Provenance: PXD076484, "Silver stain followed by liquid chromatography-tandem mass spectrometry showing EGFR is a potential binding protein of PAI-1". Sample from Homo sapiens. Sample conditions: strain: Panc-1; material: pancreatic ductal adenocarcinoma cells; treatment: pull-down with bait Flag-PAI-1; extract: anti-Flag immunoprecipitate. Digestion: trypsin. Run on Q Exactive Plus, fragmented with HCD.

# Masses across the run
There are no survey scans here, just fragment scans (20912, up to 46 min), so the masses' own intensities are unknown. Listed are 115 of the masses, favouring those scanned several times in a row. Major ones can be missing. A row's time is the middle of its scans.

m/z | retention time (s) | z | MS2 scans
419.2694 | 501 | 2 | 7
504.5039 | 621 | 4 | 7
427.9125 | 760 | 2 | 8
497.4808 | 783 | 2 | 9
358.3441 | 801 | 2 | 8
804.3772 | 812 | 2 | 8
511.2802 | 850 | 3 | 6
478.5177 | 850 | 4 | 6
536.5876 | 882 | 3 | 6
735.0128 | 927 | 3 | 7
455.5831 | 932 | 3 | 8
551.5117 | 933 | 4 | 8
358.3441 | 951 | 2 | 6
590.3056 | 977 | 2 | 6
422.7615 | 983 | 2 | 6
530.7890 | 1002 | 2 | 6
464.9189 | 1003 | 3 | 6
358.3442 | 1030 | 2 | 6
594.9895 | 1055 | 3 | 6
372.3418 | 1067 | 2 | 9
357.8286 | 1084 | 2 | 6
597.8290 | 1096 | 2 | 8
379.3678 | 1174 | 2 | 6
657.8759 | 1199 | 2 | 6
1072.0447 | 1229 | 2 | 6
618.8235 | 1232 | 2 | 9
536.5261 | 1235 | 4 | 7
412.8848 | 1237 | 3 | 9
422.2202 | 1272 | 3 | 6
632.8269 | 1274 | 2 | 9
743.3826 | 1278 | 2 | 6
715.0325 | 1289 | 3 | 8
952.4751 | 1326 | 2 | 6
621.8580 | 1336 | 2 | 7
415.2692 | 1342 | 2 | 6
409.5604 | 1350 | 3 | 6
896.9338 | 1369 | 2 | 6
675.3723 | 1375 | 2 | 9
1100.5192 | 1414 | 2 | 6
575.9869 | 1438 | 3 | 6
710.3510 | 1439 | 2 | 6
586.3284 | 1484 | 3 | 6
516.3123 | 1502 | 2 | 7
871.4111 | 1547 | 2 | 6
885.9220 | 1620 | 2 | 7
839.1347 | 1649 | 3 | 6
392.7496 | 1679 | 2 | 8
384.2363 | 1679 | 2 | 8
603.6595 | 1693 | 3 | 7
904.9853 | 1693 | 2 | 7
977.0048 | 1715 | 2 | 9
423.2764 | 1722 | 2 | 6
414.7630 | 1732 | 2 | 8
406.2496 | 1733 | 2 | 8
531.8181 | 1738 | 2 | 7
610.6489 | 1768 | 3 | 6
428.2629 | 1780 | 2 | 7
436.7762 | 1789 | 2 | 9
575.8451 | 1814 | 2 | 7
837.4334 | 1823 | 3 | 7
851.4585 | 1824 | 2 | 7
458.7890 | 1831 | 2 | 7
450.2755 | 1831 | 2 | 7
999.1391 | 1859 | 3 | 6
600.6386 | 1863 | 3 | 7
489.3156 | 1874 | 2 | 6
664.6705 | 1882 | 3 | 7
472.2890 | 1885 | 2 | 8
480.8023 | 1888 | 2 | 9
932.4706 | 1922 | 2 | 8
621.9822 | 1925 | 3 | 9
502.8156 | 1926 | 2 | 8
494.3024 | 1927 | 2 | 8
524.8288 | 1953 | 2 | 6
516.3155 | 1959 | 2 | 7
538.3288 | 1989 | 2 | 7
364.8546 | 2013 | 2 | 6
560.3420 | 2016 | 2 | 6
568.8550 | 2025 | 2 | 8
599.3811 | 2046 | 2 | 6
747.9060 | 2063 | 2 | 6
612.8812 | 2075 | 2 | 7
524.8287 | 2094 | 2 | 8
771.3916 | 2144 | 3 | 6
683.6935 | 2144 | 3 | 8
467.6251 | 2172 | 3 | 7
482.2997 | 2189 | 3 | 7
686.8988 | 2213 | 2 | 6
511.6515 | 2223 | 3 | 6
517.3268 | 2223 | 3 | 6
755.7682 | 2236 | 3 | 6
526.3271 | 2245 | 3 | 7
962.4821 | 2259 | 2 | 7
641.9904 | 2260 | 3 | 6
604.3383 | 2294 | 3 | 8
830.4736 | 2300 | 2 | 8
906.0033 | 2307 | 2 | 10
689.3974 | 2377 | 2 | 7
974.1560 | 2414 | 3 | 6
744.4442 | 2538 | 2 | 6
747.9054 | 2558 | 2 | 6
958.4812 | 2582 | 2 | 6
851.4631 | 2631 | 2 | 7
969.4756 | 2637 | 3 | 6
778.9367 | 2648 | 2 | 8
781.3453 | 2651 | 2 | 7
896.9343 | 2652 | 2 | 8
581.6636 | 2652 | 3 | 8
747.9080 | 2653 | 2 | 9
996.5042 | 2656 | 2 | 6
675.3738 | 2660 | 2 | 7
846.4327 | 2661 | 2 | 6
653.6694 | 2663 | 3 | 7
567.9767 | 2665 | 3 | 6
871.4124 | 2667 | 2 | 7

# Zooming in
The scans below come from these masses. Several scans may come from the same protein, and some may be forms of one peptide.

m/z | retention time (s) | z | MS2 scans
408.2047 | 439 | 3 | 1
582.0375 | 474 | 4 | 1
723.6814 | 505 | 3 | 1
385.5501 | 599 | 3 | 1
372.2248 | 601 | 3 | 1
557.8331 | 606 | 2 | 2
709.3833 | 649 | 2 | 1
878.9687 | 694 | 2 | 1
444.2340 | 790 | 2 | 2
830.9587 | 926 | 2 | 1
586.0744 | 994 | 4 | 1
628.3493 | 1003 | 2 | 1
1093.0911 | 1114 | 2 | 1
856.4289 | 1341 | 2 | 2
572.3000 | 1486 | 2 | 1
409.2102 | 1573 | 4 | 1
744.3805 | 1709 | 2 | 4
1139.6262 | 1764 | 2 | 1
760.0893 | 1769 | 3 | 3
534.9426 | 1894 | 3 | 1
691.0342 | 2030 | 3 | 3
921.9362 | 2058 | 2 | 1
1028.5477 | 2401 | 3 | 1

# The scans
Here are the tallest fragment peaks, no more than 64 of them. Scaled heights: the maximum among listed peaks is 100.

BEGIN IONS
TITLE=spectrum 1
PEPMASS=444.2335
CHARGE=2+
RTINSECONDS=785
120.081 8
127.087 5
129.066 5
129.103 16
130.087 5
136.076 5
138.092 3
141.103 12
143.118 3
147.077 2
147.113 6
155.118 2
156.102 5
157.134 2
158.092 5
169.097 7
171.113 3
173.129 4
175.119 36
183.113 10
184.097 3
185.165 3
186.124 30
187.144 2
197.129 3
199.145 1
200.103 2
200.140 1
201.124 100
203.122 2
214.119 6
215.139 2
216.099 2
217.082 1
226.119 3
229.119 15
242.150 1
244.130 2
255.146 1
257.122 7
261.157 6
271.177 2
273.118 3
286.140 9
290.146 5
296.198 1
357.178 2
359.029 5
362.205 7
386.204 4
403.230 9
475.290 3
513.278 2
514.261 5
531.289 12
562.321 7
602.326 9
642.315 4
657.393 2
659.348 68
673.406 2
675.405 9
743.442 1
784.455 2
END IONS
Hits: {"DLGAQLDR": "99%"}
Protein: Arf-GAP with coiled-coil, ANK repeat and PH domain-containing protein 2 (ACAP2, Q15057)
Explained peaks:
  175.119 y1
  290.146 y2
  403.230 y3
  531.289 y4
  602.326 y5
  659.348 y6
  229.119 b2
  286.140 b3
  357.178 b4
  158.092 y1-NH3
  273.118 y2-NH3
  386.204 y3-NH3
  513.278 y4-H2O
  514.261 y4-NH3
  642.315 y6-NH3
  201.124 a2
  129.066 GA internal
  143.118 LG-CO internal
  171.113 LG internal
  200.103 AQ internal
  242.150 QL internal
  257.122 GAQ internal

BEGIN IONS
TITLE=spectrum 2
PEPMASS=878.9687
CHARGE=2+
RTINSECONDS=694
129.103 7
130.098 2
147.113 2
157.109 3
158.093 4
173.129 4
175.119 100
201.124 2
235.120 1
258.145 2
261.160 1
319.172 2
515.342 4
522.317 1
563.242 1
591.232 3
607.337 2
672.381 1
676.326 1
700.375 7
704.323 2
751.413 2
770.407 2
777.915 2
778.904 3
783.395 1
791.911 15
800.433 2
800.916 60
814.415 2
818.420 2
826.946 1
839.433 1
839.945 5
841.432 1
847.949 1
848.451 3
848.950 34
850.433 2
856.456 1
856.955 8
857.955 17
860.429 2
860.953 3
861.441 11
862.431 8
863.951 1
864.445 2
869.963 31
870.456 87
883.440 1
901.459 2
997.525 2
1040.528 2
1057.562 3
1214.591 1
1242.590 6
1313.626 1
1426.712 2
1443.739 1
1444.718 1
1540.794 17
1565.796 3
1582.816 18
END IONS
Hits: {"SIGTANRPMGAGEALRR": "99%"}
Protein: Interleukin enhancer-binding factor 3 (ILF3, Q12906)
Explained peaks:
  175.119 y1
  515.342 y4
  1057.562 y10
  607.337 y11++
  778.904 y15++
  201.124 b2
  258.145 b3
  700.375 b7
  1242.590 b13
  1313.626 b14
  1426.712 b15
  1582.816 b16
  791.911 b16++
  157.109 y1-H2O
  158.093 y1-NH3
  1040.528 y10-NH3
  1565.796 b16-NH3
  783.395 b16-NH3++
  173.129 a2
  672.381 a7
  1214.591 a13
  869.963 p-H2O++
  870.456 p-NH3++

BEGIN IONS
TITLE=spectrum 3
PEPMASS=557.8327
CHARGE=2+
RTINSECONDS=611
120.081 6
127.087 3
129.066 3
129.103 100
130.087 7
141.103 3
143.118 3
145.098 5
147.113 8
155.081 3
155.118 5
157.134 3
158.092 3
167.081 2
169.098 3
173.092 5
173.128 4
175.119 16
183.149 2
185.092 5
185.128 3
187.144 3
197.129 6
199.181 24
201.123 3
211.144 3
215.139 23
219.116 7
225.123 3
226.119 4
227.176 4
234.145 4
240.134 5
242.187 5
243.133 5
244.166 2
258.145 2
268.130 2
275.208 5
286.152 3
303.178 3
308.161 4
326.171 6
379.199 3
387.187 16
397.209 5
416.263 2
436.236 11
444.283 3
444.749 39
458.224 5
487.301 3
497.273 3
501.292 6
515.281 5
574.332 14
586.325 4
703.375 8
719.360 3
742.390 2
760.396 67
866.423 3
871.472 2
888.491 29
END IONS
Hits: {"LLKGESALQR": "99%"}
Protein: Arf-GAP with coiled-coil, ANK repeat and PH domain-containing protein 2 (ACAP2, Q15057)
Explained peaks:
  175.119 y1
  303.178 y2
  416.263 y3
  487.301 y4
  574.332 y5
  703.375 y6
  760.396 y7
  888.491 y8
  444.749 y8++
  501.292 y9++
  227.176 b2
  158.092 y1-NH3
  286.152 y2-NH3
  742.390 y7-H2O
  871.472 y8-NH3
  436.236 y8-NH3++
  199.181 a2
  157.134 AL-CO internal
  185.128 AL internal
  242.187 LK internal

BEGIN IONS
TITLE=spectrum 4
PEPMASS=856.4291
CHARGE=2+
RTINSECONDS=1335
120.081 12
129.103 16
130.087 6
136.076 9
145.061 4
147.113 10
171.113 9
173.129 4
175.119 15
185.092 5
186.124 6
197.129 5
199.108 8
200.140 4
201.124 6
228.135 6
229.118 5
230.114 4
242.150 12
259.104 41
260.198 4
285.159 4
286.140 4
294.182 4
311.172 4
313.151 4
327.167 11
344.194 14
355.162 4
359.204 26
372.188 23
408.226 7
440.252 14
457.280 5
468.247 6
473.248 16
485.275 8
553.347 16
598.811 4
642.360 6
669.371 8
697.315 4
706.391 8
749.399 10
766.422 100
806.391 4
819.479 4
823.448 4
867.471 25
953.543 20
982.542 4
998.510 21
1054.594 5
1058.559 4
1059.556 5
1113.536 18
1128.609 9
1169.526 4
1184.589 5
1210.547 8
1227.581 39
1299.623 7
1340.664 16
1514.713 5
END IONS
Hits: {"SGNLLNDMTPPVNPSR": "99%"}
Protein: Calnexin (CANX, P27824)
Explained peaks:
  175.119 y1
  359.204 y3
  473.248 y4
  669.371 y6
  766.422 y7
  867.471 y8
  998.510 y9
  1113.536 y10
  1227.581 y11
  1340.664 y12
  145.061 b2
  259.104 b3
  372.188 b4
  485.275 b5
  749.399 y7-NH3
  1210.547 y11-NH3
  355.162 b4-NH3
  468.247 b5-NH3
  697.315 b7-NH3
  344.194 a4
  457.280 a5
  171.113 TP-CO internal
  185.092 PS internal
  197.129 PV internal
  199.108 TP internal
  200.140 NL-CO internal
  228.135 NL internal
  294.182 PPV internal
  311.172 PVN internal
  408.226 PPVN internal

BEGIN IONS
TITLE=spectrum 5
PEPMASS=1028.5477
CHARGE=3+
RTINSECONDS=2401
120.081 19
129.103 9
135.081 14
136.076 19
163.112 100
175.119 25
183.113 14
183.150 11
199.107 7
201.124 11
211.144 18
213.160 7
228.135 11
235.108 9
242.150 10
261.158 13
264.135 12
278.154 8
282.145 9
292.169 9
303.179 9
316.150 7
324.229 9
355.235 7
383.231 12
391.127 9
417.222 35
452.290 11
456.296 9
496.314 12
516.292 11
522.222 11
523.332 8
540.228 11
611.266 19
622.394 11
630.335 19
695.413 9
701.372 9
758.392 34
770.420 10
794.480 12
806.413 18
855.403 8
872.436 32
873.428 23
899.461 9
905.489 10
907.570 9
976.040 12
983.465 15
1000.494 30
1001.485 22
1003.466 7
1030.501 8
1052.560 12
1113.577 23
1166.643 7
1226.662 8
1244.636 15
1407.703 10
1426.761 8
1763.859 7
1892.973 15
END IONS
Hits: {"ATPLIQAVLGGSLVTC[Carbamidomethyl]EFLLQNGANVNQR": "99%"}
Protein: Arf-GAP with coiled-coil, ANK repeat and PH domain-containing protein 2 (ACAP2, Q15057)
Explained peaks:
  175.119 y1
  303.179 y2
  417.222 y3
  516.292 y4
  630.335 y5
  701.372 y6
  758.392 y7
  872.436 y8
  1000.494 y9
  1113.577 y10
  1226.662 y11
  1763.859 y15
  383.231 b4
  496.314 b5
  695.413 b7
  794.480 b8
  907.570 b9
  855.403 y8-NH3
  983.465 y9-NH3
  873.428 y15-H2O++
  242.150 a3
  355.235 a4
  183.113 SL-H2O internal
  183.150 PL-CO internal
  199.107 TP internal
  201.124 SL internal
  211.144 PL internal
  213.160 VL internal
  228.135 LGG internal
  324.229 PLI internal
  391.127 TC[Carbamidomethyl]E internal
  452.290 PLIQ internal
  622.394 PLIQAV internal
  120.081 imm F

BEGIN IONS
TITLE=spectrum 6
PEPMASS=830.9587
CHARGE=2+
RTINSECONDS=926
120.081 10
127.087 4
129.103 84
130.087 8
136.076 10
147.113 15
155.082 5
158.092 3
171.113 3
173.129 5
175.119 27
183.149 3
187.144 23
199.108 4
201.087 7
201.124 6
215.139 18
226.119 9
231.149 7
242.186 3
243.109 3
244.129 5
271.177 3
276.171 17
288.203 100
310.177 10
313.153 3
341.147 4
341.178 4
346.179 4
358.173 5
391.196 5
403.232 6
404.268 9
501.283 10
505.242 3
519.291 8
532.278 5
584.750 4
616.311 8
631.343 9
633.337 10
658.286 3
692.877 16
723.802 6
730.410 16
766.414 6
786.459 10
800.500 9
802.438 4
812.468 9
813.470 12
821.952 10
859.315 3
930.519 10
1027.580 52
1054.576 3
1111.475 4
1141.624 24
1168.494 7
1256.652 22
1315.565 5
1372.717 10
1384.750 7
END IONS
Hits: {"KFKDNPTVVVEDLR at M+1": "99%"}
Protein: Arf-GAP with coiled-coil, ANK repeat and PH domain-containing protein 2 (ACAP2, Q15057)
Explained peaks:
  175.119 y1
  288.203 y2
  403.232 y3
  532.278 y4
  631.343 y5
  730.410 y6
  1027.580 y9
  1141.624 y10
  1256.652 y11
  1384.750 y12
  692.877 y12++
  766.414 y13++
  276.171 b2
  404.268 b3
  519.291 b4
  633.337 b5
  1372.717 b12
  158.092 y1-NH3
  271.177 y2-NH3
  501.283 b4-H2O
  616.311 b5-NH3
  821.952 p-NH3++
  171.113 PT-CO internal
  173.129 TV-CO internal
  199.108 PT internal
  201.124 TV internal
  244.129 KD internal
  313.153 NPT internal
  358.173 KDN internal
  391.196 FKD internal
  505.242 FKDN internal
  120.081 imm F

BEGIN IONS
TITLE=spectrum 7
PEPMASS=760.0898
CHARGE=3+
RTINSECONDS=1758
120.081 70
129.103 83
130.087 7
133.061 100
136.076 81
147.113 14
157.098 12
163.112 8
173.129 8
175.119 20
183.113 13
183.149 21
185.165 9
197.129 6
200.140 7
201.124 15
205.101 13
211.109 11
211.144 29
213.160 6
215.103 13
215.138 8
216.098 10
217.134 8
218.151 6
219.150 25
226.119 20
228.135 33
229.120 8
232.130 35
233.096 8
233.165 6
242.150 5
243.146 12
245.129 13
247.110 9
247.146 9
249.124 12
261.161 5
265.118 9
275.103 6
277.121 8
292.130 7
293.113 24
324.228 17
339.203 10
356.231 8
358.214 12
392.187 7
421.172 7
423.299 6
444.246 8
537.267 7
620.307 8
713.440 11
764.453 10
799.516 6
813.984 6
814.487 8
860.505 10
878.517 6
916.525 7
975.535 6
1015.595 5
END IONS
Hits: {"LNKPFLFDTKPLIVQYEVN": "99%"}
Protein: Calnexin (CANX, P27824)
Explained peaks:
  133.061 y1
  232.130 y2
  228.135 b2
  356.231 b3
  713.440 b6
  860.505 b7
  975.535 b8
  764.453 b13++
  813.984 b14++
  215.103 y2-NH3
  211.109 b2-NH3
  339.203 b3-NH3
  200.140 a2
  183.149 PL-CO internal
  185.165 IV-CO internal
  201.124 EV-CO internal
  211.144 PL internal
  213.160 IV internal
  217.134 PF-CO internal
  229.120 EV internal
  233.165 FL-CO internal
  243.146 NK internal
  245.129 PF internal
  261.161 FL internal
  265.118 YE-CO internal
  275.103 YE-H2O internal
  292.130 QY internal
  293.113 YE internal
  324.228 PLI internal
  358.214 PFL internal
  421.172 QYE internal
  423.299 PLIV internal
  620.307 PFLFD internal
  120.081 imm F
  136.076 imm Y
  814.487 b14++ iso1

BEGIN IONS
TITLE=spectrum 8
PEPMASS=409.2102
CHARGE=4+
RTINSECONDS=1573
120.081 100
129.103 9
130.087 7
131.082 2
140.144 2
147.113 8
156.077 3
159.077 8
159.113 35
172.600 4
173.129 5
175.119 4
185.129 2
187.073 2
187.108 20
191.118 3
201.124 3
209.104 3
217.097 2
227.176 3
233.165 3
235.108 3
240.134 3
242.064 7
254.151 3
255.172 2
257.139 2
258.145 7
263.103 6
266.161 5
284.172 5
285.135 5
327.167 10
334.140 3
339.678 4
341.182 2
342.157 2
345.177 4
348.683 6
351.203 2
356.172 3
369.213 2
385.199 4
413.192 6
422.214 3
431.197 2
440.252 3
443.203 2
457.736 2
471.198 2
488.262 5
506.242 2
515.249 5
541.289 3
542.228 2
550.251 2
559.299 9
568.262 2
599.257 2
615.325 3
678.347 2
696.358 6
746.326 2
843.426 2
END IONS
Hits: {"SVASLFDAFHAGFHK": "99%"}
Protein: Probable E3 ubiquitin-protein ligase HERC4 (HERC4, Q5GLZ8)
Explained peaks:
  147.113 y1
  284.172 y2
  488.262 y4
  559.299 y5
  696.358 y6
  348.683 y6++
  843.426 y7
  422.214 y7++
  457.736 y8++
  515.249 y9++
  187.108 b2
  258.145 b3
  345.177 b4
  129.103 y1-H2O
  130.087 y1-NH3
  266.161 y2-H2O
  506.242 y9-H2O++
  240.134 b3-H2O
  327.167 b4-H2O
  440.252 b5-H2O
  159.113 a2
  131.082 AS-CO internal
  159.077 AS internal
  173.129 SL-CO internal
  187.073 DA internal
  201.124 SL internal
  209.104 HA internal
  235.108 FD-CO internal
  257.139 FH-CO internal
  263.103 FD internal
  285.135 FH internal
  334.140 FDA internal
  342.157 GFH internal
  356.172 AFH internal
  413.192 FHAG internal
  471.198 DAFH internal
  120.081 imm F

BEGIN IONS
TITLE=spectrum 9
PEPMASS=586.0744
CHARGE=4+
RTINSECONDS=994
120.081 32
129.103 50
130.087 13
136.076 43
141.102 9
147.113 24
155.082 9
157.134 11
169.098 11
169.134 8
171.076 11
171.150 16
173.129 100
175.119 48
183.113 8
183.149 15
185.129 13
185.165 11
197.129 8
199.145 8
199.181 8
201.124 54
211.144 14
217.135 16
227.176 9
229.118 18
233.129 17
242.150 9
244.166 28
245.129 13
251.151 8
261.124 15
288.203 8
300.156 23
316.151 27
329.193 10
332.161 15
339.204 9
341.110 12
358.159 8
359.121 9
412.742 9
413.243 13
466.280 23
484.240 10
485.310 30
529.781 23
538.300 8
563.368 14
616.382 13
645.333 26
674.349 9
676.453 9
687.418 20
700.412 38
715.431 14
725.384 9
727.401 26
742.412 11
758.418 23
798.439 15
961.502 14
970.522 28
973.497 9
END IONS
Hits: {"GPLHHATVLGHTGQVC[Carbamidomethyl]LFLKR": "60%"}
Protein: Arf-GAP with coiled-coil, ANK repeat and PH domain-containing protein 2 (ACAP2, Q15057), if the peptide is right
Explained peaks:
  175.119 y1
  563.368 y4
  676.453 y5
  155.082 b2
  120.081 imm F

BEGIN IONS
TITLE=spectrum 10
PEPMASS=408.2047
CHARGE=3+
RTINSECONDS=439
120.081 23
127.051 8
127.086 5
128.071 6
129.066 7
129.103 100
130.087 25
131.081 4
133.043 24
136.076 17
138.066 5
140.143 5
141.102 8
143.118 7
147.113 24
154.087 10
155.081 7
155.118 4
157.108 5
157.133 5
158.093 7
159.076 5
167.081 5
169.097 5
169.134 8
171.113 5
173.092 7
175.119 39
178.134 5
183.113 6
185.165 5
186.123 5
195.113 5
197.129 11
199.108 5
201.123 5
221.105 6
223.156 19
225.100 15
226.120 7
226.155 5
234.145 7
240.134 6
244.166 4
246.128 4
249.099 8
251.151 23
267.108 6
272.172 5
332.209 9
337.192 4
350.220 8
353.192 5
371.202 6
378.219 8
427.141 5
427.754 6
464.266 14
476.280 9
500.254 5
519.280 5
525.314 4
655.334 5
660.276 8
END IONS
Hits: {"HLVNVC[Carbamidomethyl]EHSK": "99%"}
Protein: Oligophrenin-1 (OPHN1, O60890)
Explained peaks:
  147.113 y1
  234.145 y2
  371.202 y3
  500.254 y4
  660.276 y5
  251.151 b2
  350.220 b3
  464.266 b4
  129.103 y1-H2O
  130.087 y1-NH3
  353.192 y3-H2O
  332.209 b3-H2O
  223.156 a2
  427.141 C[Carbamidomethyl]EH internal
  133.043 imm C(cam)

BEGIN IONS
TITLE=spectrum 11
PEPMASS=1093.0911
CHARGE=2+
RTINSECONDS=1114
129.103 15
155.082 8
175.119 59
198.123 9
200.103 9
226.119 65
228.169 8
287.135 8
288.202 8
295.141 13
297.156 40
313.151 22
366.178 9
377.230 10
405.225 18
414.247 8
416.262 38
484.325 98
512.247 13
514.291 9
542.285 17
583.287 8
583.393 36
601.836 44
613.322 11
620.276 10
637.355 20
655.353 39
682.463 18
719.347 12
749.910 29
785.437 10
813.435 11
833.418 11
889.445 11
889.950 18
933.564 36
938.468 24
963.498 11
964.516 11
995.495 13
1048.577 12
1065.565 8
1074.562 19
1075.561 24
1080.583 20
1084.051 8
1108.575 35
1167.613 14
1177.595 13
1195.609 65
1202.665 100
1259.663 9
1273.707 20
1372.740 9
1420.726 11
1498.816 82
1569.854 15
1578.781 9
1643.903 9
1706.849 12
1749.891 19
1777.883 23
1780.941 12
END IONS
Hits: {"GPLHHATVLGHTGQVC[Carbamidomethyl]LFLK": "90%"}
Protein: Arf-GAP with coiled-coil, ANK repeat and PH domain-containing protein 2 (ACAP2, Q15057)
Explained peaks:
  964.516 y8
  1065.565 y9
  1259.663 y11
  1372.740 y12
  1643.903 y15
  1780.941 y16
  155.082 b2
  405.225 b4
  542.285 b5
  613.322 b6
  813.435 b8
  833.418 b16++
  889.950 b17++
  963.498 b18++
  129.103 y1-H2O
  377.230 a4
  514.291 a5
  785.437 a8

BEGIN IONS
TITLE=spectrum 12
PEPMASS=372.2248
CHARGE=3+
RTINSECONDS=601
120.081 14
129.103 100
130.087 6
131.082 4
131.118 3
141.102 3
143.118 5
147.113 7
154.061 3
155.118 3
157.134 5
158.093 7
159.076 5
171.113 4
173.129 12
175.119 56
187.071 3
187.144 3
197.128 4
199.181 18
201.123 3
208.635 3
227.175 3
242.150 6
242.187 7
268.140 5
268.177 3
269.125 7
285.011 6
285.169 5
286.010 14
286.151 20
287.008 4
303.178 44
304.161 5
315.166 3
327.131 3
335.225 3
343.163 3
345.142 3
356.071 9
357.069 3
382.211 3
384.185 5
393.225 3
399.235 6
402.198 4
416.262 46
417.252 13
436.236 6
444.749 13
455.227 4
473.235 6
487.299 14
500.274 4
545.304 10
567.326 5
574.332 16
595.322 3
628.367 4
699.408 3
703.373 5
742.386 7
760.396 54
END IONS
The same neutral mass as scan 3, at another charge and at about the same time. Shared peaks include scan 3's y1, y2, y3, y4, y5, y6, y7 and y8++.
Hits: {"LLKGESALQR": "99%"}
Protein: Arf-GAP with coiled-coil, ANK repeat and PH domain-containing protein 2 (ACAP2, Q15057)
Explained peaks:
  175.119 y1
  303.178 y2
  416.262 y3
  208.635 y3++
  487.299 y4
  574.332 y5
  703.373 y6
  760.396 y7
  444.749 y8++
  227.175 b2
  628.367 b6
  699.408 b7
  158.093 y1-NH3
  285.169 y2-H2O
  286.151 y2-NH3
  399.235 y3-NH3
  742.386 y7-H2O
  436.236 y8-NH3++
  199.181 a2
  131.082 SA-CO internal
  159.076 SA internal
  187.071 GE internal
  242.150 LQ internal
  242.187 LK internal
  315.166 KGE internal
  345.142 GESA internal
  402.198 KGES internal

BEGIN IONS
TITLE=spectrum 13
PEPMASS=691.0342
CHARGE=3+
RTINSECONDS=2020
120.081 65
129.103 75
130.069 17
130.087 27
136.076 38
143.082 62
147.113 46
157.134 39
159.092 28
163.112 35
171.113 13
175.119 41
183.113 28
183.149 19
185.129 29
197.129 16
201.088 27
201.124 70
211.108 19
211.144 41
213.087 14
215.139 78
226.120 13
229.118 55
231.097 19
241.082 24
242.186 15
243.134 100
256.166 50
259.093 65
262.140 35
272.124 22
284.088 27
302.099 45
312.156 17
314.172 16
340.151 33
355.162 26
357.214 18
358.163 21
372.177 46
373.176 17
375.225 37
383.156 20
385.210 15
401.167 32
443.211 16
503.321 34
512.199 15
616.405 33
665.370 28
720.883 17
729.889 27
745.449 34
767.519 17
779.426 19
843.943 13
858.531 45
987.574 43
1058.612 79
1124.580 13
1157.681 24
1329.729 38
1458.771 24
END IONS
Hits: {"AALEEVEGDVAELELKLDK": "99%"}
Protein: Arf-GAP with coiled-coil, ANK repeat and PH domain-containing protein 2 (ACAP2, Q15057)
Explained peaks:
  147.113 y1
  262.140 y2
  375.225 y3
  503.321 y4
  616.405 y5
  745.449 y6
  858.531 y7
  987.574 y8
  1058.612 y9
  1157.681 y10
  1329.729 y12
  665.370 y12++
  1458.771 y13
  729.889 y13++
  779.426 y14++
  843.943 y15++
  143.082 b2
  256.166 b3
  385.210 b4
  129.103 y1-H2O
  130.087 y1-NH3
  357.214 y3-H2O
  720.883 y13-H2O++
  272.124 GDV internal
  284.088 EGD-H2O internal
  302.099 EGD internal
  314.172 ALE internal
  340.151 EEV-H2O internal
  358.163 EEV internal
  372.177 LEE internal
  401.167 VEGD internal

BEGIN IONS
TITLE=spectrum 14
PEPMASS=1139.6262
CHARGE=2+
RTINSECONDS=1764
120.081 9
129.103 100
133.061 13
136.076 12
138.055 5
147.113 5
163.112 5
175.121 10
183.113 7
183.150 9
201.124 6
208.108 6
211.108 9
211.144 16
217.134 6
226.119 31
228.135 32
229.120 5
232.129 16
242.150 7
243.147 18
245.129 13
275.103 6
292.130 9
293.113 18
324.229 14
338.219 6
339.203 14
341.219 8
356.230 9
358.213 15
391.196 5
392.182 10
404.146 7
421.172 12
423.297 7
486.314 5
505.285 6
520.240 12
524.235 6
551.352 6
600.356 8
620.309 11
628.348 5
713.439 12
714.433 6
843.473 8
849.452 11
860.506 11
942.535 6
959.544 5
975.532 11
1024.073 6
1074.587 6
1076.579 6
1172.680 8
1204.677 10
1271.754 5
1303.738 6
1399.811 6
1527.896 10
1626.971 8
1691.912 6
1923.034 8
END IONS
The same neutral mass as scan 7, at another charge and at about the same time. Recurring here: that scan's b2, b3, b6, b7, b8, y1 and y2.
Hits: {"LNKPFLFDTKPLIVQYEVN": "99%"}
Protein: Calnexin (CANX, P27824)
Explained peaks:
  133.061 y1
  232.129 y2
  524.235 y4
  1074.587 y9
  1303.738 y11
  1923.034 y16
  228.135 b2
  356.230 b3
  600.356 b5
  713.439 b6
  860.506 b7
  975.532 b8
  1076.579 b9
  1204.677 b10
  1527.896 b13
  1626.971 b14
  959.544 b16++
  1024.073 b17++
  211.108 b2-NH3
  338.219 b3-H2O
  339.203 b3-NH3
  843.473 b7-NH3
  324.229 PLI internal
  341.219 IVQ internal
  358.213 PFL internal
  391.196 VQY internal
  392.182 YEV internal
  421.172 QYE internal
  423.297 PLIV internal
  505.285 PFLF internal
  520.240 VQYE internal
  620.309 PFLFD internal
  120.081 imm F
  136.076 imm Y

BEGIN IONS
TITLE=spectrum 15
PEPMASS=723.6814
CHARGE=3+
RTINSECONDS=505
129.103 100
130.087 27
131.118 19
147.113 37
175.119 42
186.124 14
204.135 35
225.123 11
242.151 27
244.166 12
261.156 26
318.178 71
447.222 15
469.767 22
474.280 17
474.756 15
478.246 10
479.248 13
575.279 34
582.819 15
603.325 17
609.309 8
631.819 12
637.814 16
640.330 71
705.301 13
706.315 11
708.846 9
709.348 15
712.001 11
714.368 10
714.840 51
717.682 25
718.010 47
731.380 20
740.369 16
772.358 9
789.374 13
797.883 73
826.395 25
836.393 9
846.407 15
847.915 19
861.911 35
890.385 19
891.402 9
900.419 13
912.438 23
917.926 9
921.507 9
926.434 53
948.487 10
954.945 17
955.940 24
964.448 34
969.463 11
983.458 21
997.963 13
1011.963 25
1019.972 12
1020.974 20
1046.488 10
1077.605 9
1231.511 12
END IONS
Hits: {"RLQQQQRPEDAEDGAEGGGK": "99%"}
Protein: RNA cytosine C(5)-methyltransferase NSUN2 (NSUN2, Q08J23)
Explained peaks:
  147.113 y1
  204.135 y2
  261.156 y3
  318.178 y4
  447.222 y5
  575.279 y7
  890.385 y10
  1231.511 y13
  469.767 b7++
  582.819 b9++
  640.330 b10++
  740.369 b12++
  797.883 b13++
  826.395 b14++
  861.911 b15++
  926.434 b16++
  954.945 b17++
  983.458 b18++
  1011.963 b19++
  129.103 y1-H2O
  130.087 y1-NH3
  186.124 y2-H2O
  997.963 y19-H2O++
  921.507 b7-NH3
  631.819 b10-NH3++
  789.374 b13-NH3++
  917.926 b16-NH3++
  717.682 p-H2O+++
  718.010 p-NH3+++
  242.151 LQ internal

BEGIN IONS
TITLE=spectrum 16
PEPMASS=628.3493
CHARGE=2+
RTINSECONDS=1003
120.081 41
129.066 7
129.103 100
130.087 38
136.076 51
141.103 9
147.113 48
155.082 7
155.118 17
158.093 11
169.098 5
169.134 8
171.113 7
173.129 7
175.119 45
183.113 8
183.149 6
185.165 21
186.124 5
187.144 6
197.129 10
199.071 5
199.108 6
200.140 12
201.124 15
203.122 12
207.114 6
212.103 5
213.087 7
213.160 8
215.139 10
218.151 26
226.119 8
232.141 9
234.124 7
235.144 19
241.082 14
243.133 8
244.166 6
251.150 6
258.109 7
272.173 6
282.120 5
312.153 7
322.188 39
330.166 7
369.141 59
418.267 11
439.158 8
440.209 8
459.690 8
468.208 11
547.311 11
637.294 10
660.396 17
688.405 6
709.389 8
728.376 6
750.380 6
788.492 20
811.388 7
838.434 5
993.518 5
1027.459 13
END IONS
Hits: {"[Gln->pyro-Glu]-QEQVKIESLAK": "99%"}
Protein: MICOS complex subunit MIC60 (IMMT, Q16891)
Explained peaks:
  147.113 y1
  218.151 y2
  418.267 y4
  547.311 y5
  660.396 y6
  788.492 y7
  241.082 b2
  369.141 b3
  468.208 b4
  709.389 b6
  838.434 b7
  129.103 y1-H2O
  130.087 y1-NH3
  200.140 y2-H2O
  201.124 y2-NH3
  322.188 y6-NH3++
  213.087 a2
  330.166 IES internal

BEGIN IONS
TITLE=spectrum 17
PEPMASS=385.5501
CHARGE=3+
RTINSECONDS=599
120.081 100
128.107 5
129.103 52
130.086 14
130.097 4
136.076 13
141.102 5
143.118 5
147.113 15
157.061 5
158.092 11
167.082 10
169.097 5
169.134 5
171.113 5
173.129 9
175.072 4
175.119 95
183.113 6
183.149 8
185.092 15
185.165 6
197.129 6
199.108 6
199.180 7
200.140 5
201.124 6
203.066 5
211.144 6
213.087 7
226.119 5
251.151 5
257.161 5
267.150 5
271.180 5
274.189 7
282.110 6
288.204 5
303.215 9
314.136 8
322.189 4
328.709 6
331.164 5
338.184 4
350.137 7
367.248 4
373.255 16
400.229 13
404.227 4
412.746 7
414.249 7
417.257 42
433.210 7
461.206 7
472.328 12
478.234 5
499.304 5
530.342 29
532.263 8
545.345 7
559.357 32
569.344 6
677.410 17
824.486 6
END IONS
Hits: {"KSDFFINKR": "99%"}
Protein: Probable E3 ubiquitin-protein ligase HERC4 (HERC4, Q5GLZ8)
Explained peaks:
  175.119 y1
  303.215 y2
  417.257 y3
  530.342 y4
  677.410 y5
  824.486 y6
  412.746 y6++
  331.164 b3
  478.234 b4
  158.092 y1-NH3
  400.229 y3-NH3
  257.161 y4-NH3++
  404.227 y6-NH3++
  199.108 b2-NH3
  314.136 b3-NH3
  461.206 b4-NH3
  175.072 SD-CO internal
  203.066 SD internal
  350.137 SDF internal
  120.081 imm F

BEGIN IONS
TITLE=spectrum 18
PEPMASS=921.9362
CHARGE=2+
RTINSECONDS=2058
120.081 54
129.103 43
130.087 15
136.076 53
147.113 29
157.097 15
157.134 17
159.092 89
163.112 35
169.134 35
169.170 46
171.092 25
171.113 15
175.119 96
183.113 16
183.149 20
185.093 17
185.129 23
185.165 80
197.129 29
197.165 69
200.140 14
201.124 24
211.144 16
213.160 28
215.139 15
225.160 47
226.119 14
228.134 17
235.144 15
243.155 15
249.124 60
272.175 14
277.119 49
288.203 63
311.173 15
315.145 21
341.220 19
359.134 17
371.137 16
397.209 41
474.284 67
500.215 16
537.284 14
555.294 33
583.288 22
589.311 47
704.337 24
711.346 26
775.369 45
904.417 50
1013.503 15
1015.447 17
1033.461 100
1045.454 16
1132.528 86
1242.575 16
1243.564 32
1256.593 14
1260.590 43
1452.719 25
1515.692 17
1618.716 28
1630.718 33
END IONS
Hits: no reliable match

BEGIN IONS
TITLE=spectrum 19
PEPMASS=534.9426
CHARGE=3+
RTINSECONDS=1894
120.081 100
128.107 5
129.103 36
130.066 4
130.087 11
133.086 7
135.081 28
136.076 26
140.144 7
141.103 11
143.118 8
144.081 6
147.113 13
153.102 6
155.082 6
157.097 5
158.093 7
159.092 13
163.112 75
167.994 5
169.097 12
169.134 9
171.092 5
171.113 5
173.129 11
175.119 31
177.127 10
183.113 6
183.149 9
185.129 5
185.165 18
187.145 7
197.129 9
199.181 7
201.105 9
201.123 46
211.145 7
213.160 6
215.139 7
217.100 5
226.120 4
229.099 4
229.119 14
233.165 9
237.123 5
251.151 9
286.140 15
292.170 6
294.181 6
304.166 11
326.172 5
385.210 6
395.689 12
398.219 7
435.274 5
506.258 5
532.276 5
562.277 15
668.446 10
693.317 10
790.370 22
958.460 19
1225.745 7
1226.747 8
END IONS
Hits: {"DLGVFIPAPMAQGMR": "99%"}
Protein: Eukaryotic translation initiation factor 4 gamma 2 (EIF4G2, P78344)
Explained peaks:
  175.119 y1
  562.277 y5
  693.317 y6
  790.370 y7
  395.689 y7++
  958.460 y9
  229.119 b2
  286.140 b3
  385.210 b4
  532.276 b5
  158.093 y1-NH3
  201.123 a2
  304.166 GVF internal
  120.081 imm F

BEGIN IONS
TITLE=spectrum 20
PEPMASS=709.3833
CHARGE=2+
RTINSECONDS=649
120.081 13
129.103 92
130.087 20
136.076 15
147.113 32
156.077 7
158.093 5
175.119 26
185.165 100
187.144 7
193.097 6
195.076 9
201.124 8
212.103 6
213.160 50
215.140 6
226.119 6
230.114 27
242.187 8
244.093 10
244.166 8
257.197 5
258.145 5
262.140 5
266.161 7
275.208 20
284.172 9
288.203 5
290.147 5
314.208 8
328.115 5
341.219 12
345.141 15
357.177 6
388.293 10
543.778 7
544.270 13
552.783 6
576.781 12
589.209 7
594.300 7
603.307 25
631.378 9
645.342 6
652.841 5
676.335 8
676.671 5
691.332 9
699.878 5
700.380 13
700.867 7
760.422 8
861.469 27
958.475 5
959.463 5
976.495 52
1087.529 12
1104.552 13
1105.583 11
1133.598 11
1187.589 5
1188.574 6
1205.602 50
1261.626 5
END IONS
Hits: {"LVTQDTENELKK": "99%"}
Protein: Signal transducer and activator of transcription 5A (STAT5A, P42229) (or a close relative)
Explained peaks:
  147.113 y1
  275.208 y2
  388.293 y3
  631.378 y5
  760.422 y6
  861.469 y7
  976.495 y8
  1104.552 y9
  552.783 y9++
  1205.602 y10
  603.307 y10++
  652.841 y11++
  213.160 b2
  314.208 b3
  129.103 y1-H2O
  130.087 y1-NH3
  257.197 y2-H2O
  959.463 y8-NH3
  1087.529 y9-NH3
  543.778 y9-H2O++
  544.270 y9-NH3++
  1187.589 y10-H2O
  1188.574 y10-NH3
  594.300 y10-H2O++
  185.165 a2
  700.380 p-H2O++
  700.867 p-NH3++
  201.124 VT internal
  212.103 TQ-H2O internal
  230.114 TQ internal
  242.187 LK internal
  244.093 QD internal
  345.141 TQD internal
  357.177 NEL internal

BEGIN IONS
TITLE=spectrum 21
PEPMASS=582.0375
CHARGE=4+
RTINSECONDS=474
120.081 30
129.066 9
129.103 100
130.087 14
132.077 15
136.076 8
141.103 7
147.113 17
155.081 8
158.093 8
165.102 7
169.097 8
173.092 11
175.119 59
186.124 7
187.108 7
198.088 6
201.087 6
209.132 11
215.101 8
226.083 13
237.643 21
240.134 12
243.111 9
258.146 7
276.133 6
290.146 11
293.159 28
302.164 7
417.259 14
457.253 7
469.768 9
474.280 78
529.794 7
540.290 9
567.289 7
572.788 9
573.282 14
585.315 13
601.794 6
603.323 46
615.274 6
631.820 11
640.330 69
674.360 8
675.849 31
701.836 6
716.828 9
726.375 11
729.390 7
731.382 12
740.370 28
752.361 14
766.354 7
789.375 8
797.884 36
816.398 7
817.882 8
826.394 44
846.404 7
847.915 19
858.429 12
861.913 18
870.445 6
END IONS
Against scan 15, the neutral mass is about 156.10 Da heavier. Shared peaks include that scan's b7++, b10++, b12++, b13++, b14++ and b15++. Moved by the same mass: scan 15's y3 to 417.259 (y4 here), y4 to 474.280 (y5 here), y5 to 603.323 (y6 here), y7 to 731.382 (y8 here).
Hits: {"RLQQQQRPEDAEDGAEGGGKR": "99%"}
Protein: RNA cytosine C(5)-methyltransferase NSUN2 (NSUN2, Q08J23)
Explained peaks:
  175.119 y1
  417.259 y4
  209.132 y4++
  474.280 y5
  237.643 y5++
  603.323 y6
  302.164 y6++
  674.360 y7
  731.382 y8
  846.404 y9
  469.768 b7++
  640.330 b10++
  675.849 b11++
  740.370 b12++
  797.884 b13++
  826.394 b14++
  861.913 b15++
  158.093 y1-NH3
  457.253 y5-NH3
  585.315 y6-H2O
  293.159 y6-H2O++
  631.820 b10-NH3++
  789.375 b13-NH3++
  817.882 b14-NH3++
  129.066 GA internal
  173.092 AE-CO internal
  186.124 GK internal
  201.087 AE internal

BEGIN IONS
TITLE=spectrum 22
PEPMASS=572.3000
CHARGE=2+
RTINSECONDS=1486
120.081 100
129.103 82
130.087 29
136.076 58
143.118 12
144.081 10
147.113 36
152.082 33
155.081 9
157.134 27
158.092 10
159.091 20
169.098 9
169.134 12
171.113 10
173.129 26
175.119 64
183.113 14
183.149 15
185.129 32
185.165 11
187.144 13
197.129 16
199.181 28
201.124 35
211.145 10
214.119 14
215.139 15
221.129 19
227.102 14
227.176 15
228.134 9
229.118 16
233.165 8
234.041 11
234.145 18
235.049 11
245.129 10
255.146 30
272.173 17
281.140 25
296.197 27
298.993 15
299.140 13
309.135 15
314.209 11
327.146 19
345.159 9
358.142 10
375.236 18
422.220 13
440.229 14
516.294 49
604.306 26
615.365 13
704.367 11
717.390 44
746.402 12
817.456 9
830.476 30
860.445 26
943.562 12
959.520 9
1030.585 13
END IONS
Hits: {"[Acetyl]-HFLPEMLSK": "65%"}
Protein: Eukaryotic translation initiation factor 4 gamma 2 (EIF4G2, P78344), if the peptide is right
Explained peaks:
  147.113 y1
  234.145 y2
  704.367 y6
  817.456 y7
  327.146 b2
  440.229 b3
  129.103 y1-H2O
  130.087 y1-NH3
  309.135 b2-H2O
  422.220 b3-H2O
  152.082 a1
  358.142 PEM internal
  120.081 imm F

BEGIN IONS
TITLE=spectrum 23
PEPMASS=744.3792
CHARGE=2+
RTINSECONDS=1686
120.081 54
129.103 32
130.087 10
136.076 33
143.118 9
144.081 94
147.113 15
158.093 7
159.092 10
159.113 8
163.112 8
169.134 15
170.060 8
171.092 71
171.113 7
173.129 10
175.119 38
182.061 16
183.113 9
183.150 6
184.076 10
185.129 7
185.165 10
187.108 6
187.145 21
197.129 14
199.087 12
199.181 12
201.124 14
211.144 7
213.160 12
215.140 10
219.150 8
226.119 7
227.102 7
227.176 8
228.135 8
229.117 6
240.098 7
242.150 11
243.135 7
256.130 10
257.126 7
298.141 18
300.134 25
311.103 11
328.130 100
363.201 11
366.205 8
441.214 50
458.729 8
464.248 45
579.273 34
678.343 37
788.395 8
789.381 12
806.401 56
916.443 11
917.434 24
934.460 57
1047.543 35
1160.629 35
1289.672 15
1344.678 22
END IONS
Hits: no peptide assigned

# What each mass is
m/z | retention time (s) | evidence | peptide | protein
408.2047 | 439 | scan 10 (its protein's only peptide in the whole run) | HLVNVC[Carbamidomethyl]EHSK | OPHN1 (rests on one peptide)
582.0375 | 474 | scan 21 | RLQQQQRPEDAEDGAEGGGKR | NSUN2
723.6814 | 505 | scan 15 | RLQQQQRPEDAEDGAEGGGK | NSUN2
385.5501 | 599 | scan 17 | KSDFFINKR | HERC4
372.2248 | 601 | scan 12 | LLKGESALQR | ACAP2
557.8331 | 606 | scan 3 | LLKGESALQR | ACAP2
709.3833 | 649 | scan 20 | LVTQDTENELKK | STAT5A (or a close relative)
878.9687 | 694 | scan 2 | SIGTANRPMGAGEALRR | ILF3
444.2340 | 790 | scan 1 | DLGAQLDR | ACAP2
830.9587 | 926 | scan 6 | KFKDNPTVVVEDLR at M+1 | ACAP2
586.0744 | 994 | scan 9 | GPLHHATVLGHTGQVC[Carbamidomethyl]LFLKR (uncertain) | ACAP2, if the peptide is right
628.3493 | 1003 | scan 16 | [Gln->pyro-Glu]-QEQVKIESLAK | IMMT
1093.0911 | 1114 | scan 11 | GPLHHATVLGHTGQVC[Carbamidomethyl]LFLK | ACAP2
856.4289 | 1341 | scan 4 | SGNLLNDMTPPVNPSR | CANX
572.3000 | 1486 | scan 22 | [Acetyl]-HFLPEMLSK (uncertain) | EIF4G2, if the peptide is right
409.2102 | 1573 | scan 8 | SVASLFDAFHAGFHK | HERC4
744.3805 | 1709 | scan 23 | unassigned | -
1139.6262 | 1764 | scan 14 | LNKPFLFDTKPLIVQYEVN | CANX
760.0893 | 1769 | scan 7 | LNKPFLFDTKPLIVQYEVN | CANX
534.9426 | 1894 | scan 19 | DLGVFIPAPMAQGMR | EIF4G2
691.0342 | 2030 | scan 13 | AALEEVEGDVAELELKLDK | ACAP2
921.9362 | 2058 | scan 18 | unassigned | -
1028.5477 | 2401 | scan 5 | ATPLIQAVLGGSLVTC[Carbamidomethyl]EFLLQNGANVNQR | ACAP2

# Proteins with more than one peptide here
- Scans 1, 3, 5, 6, 11, 12 and 13: 6 peptides of Arf-GAP with coiled-coil, ANK repeat and PH domain-containing protein 2 (ACAP2, Q15057). These scans cover residues 19-37, 219-226, 301-314, 395-404, 642-670 and 676-695 of its 778 residues. Scan 9 may belong here too.
- Scans 4, 7 and 14: 2 peptides of Calnexin (CANX, P27824). These scans cover residues 135-153 and 259-274 of its 592 residues.
- Scans 8 and 17: 2 peptides of Probable E3 ubiquitin-protein ligase HERC4 (HERC4, Q5GLZ8). These scans cover residues 27-35 and 908-922 of its 1057 residues.
- Scans 15 and 21: 2 peptides of RNA cytosine C(5)-methyltransferase NSUN2 (NSUN2, Q08J23). These scans cover residues 9-29 of its 767 residues.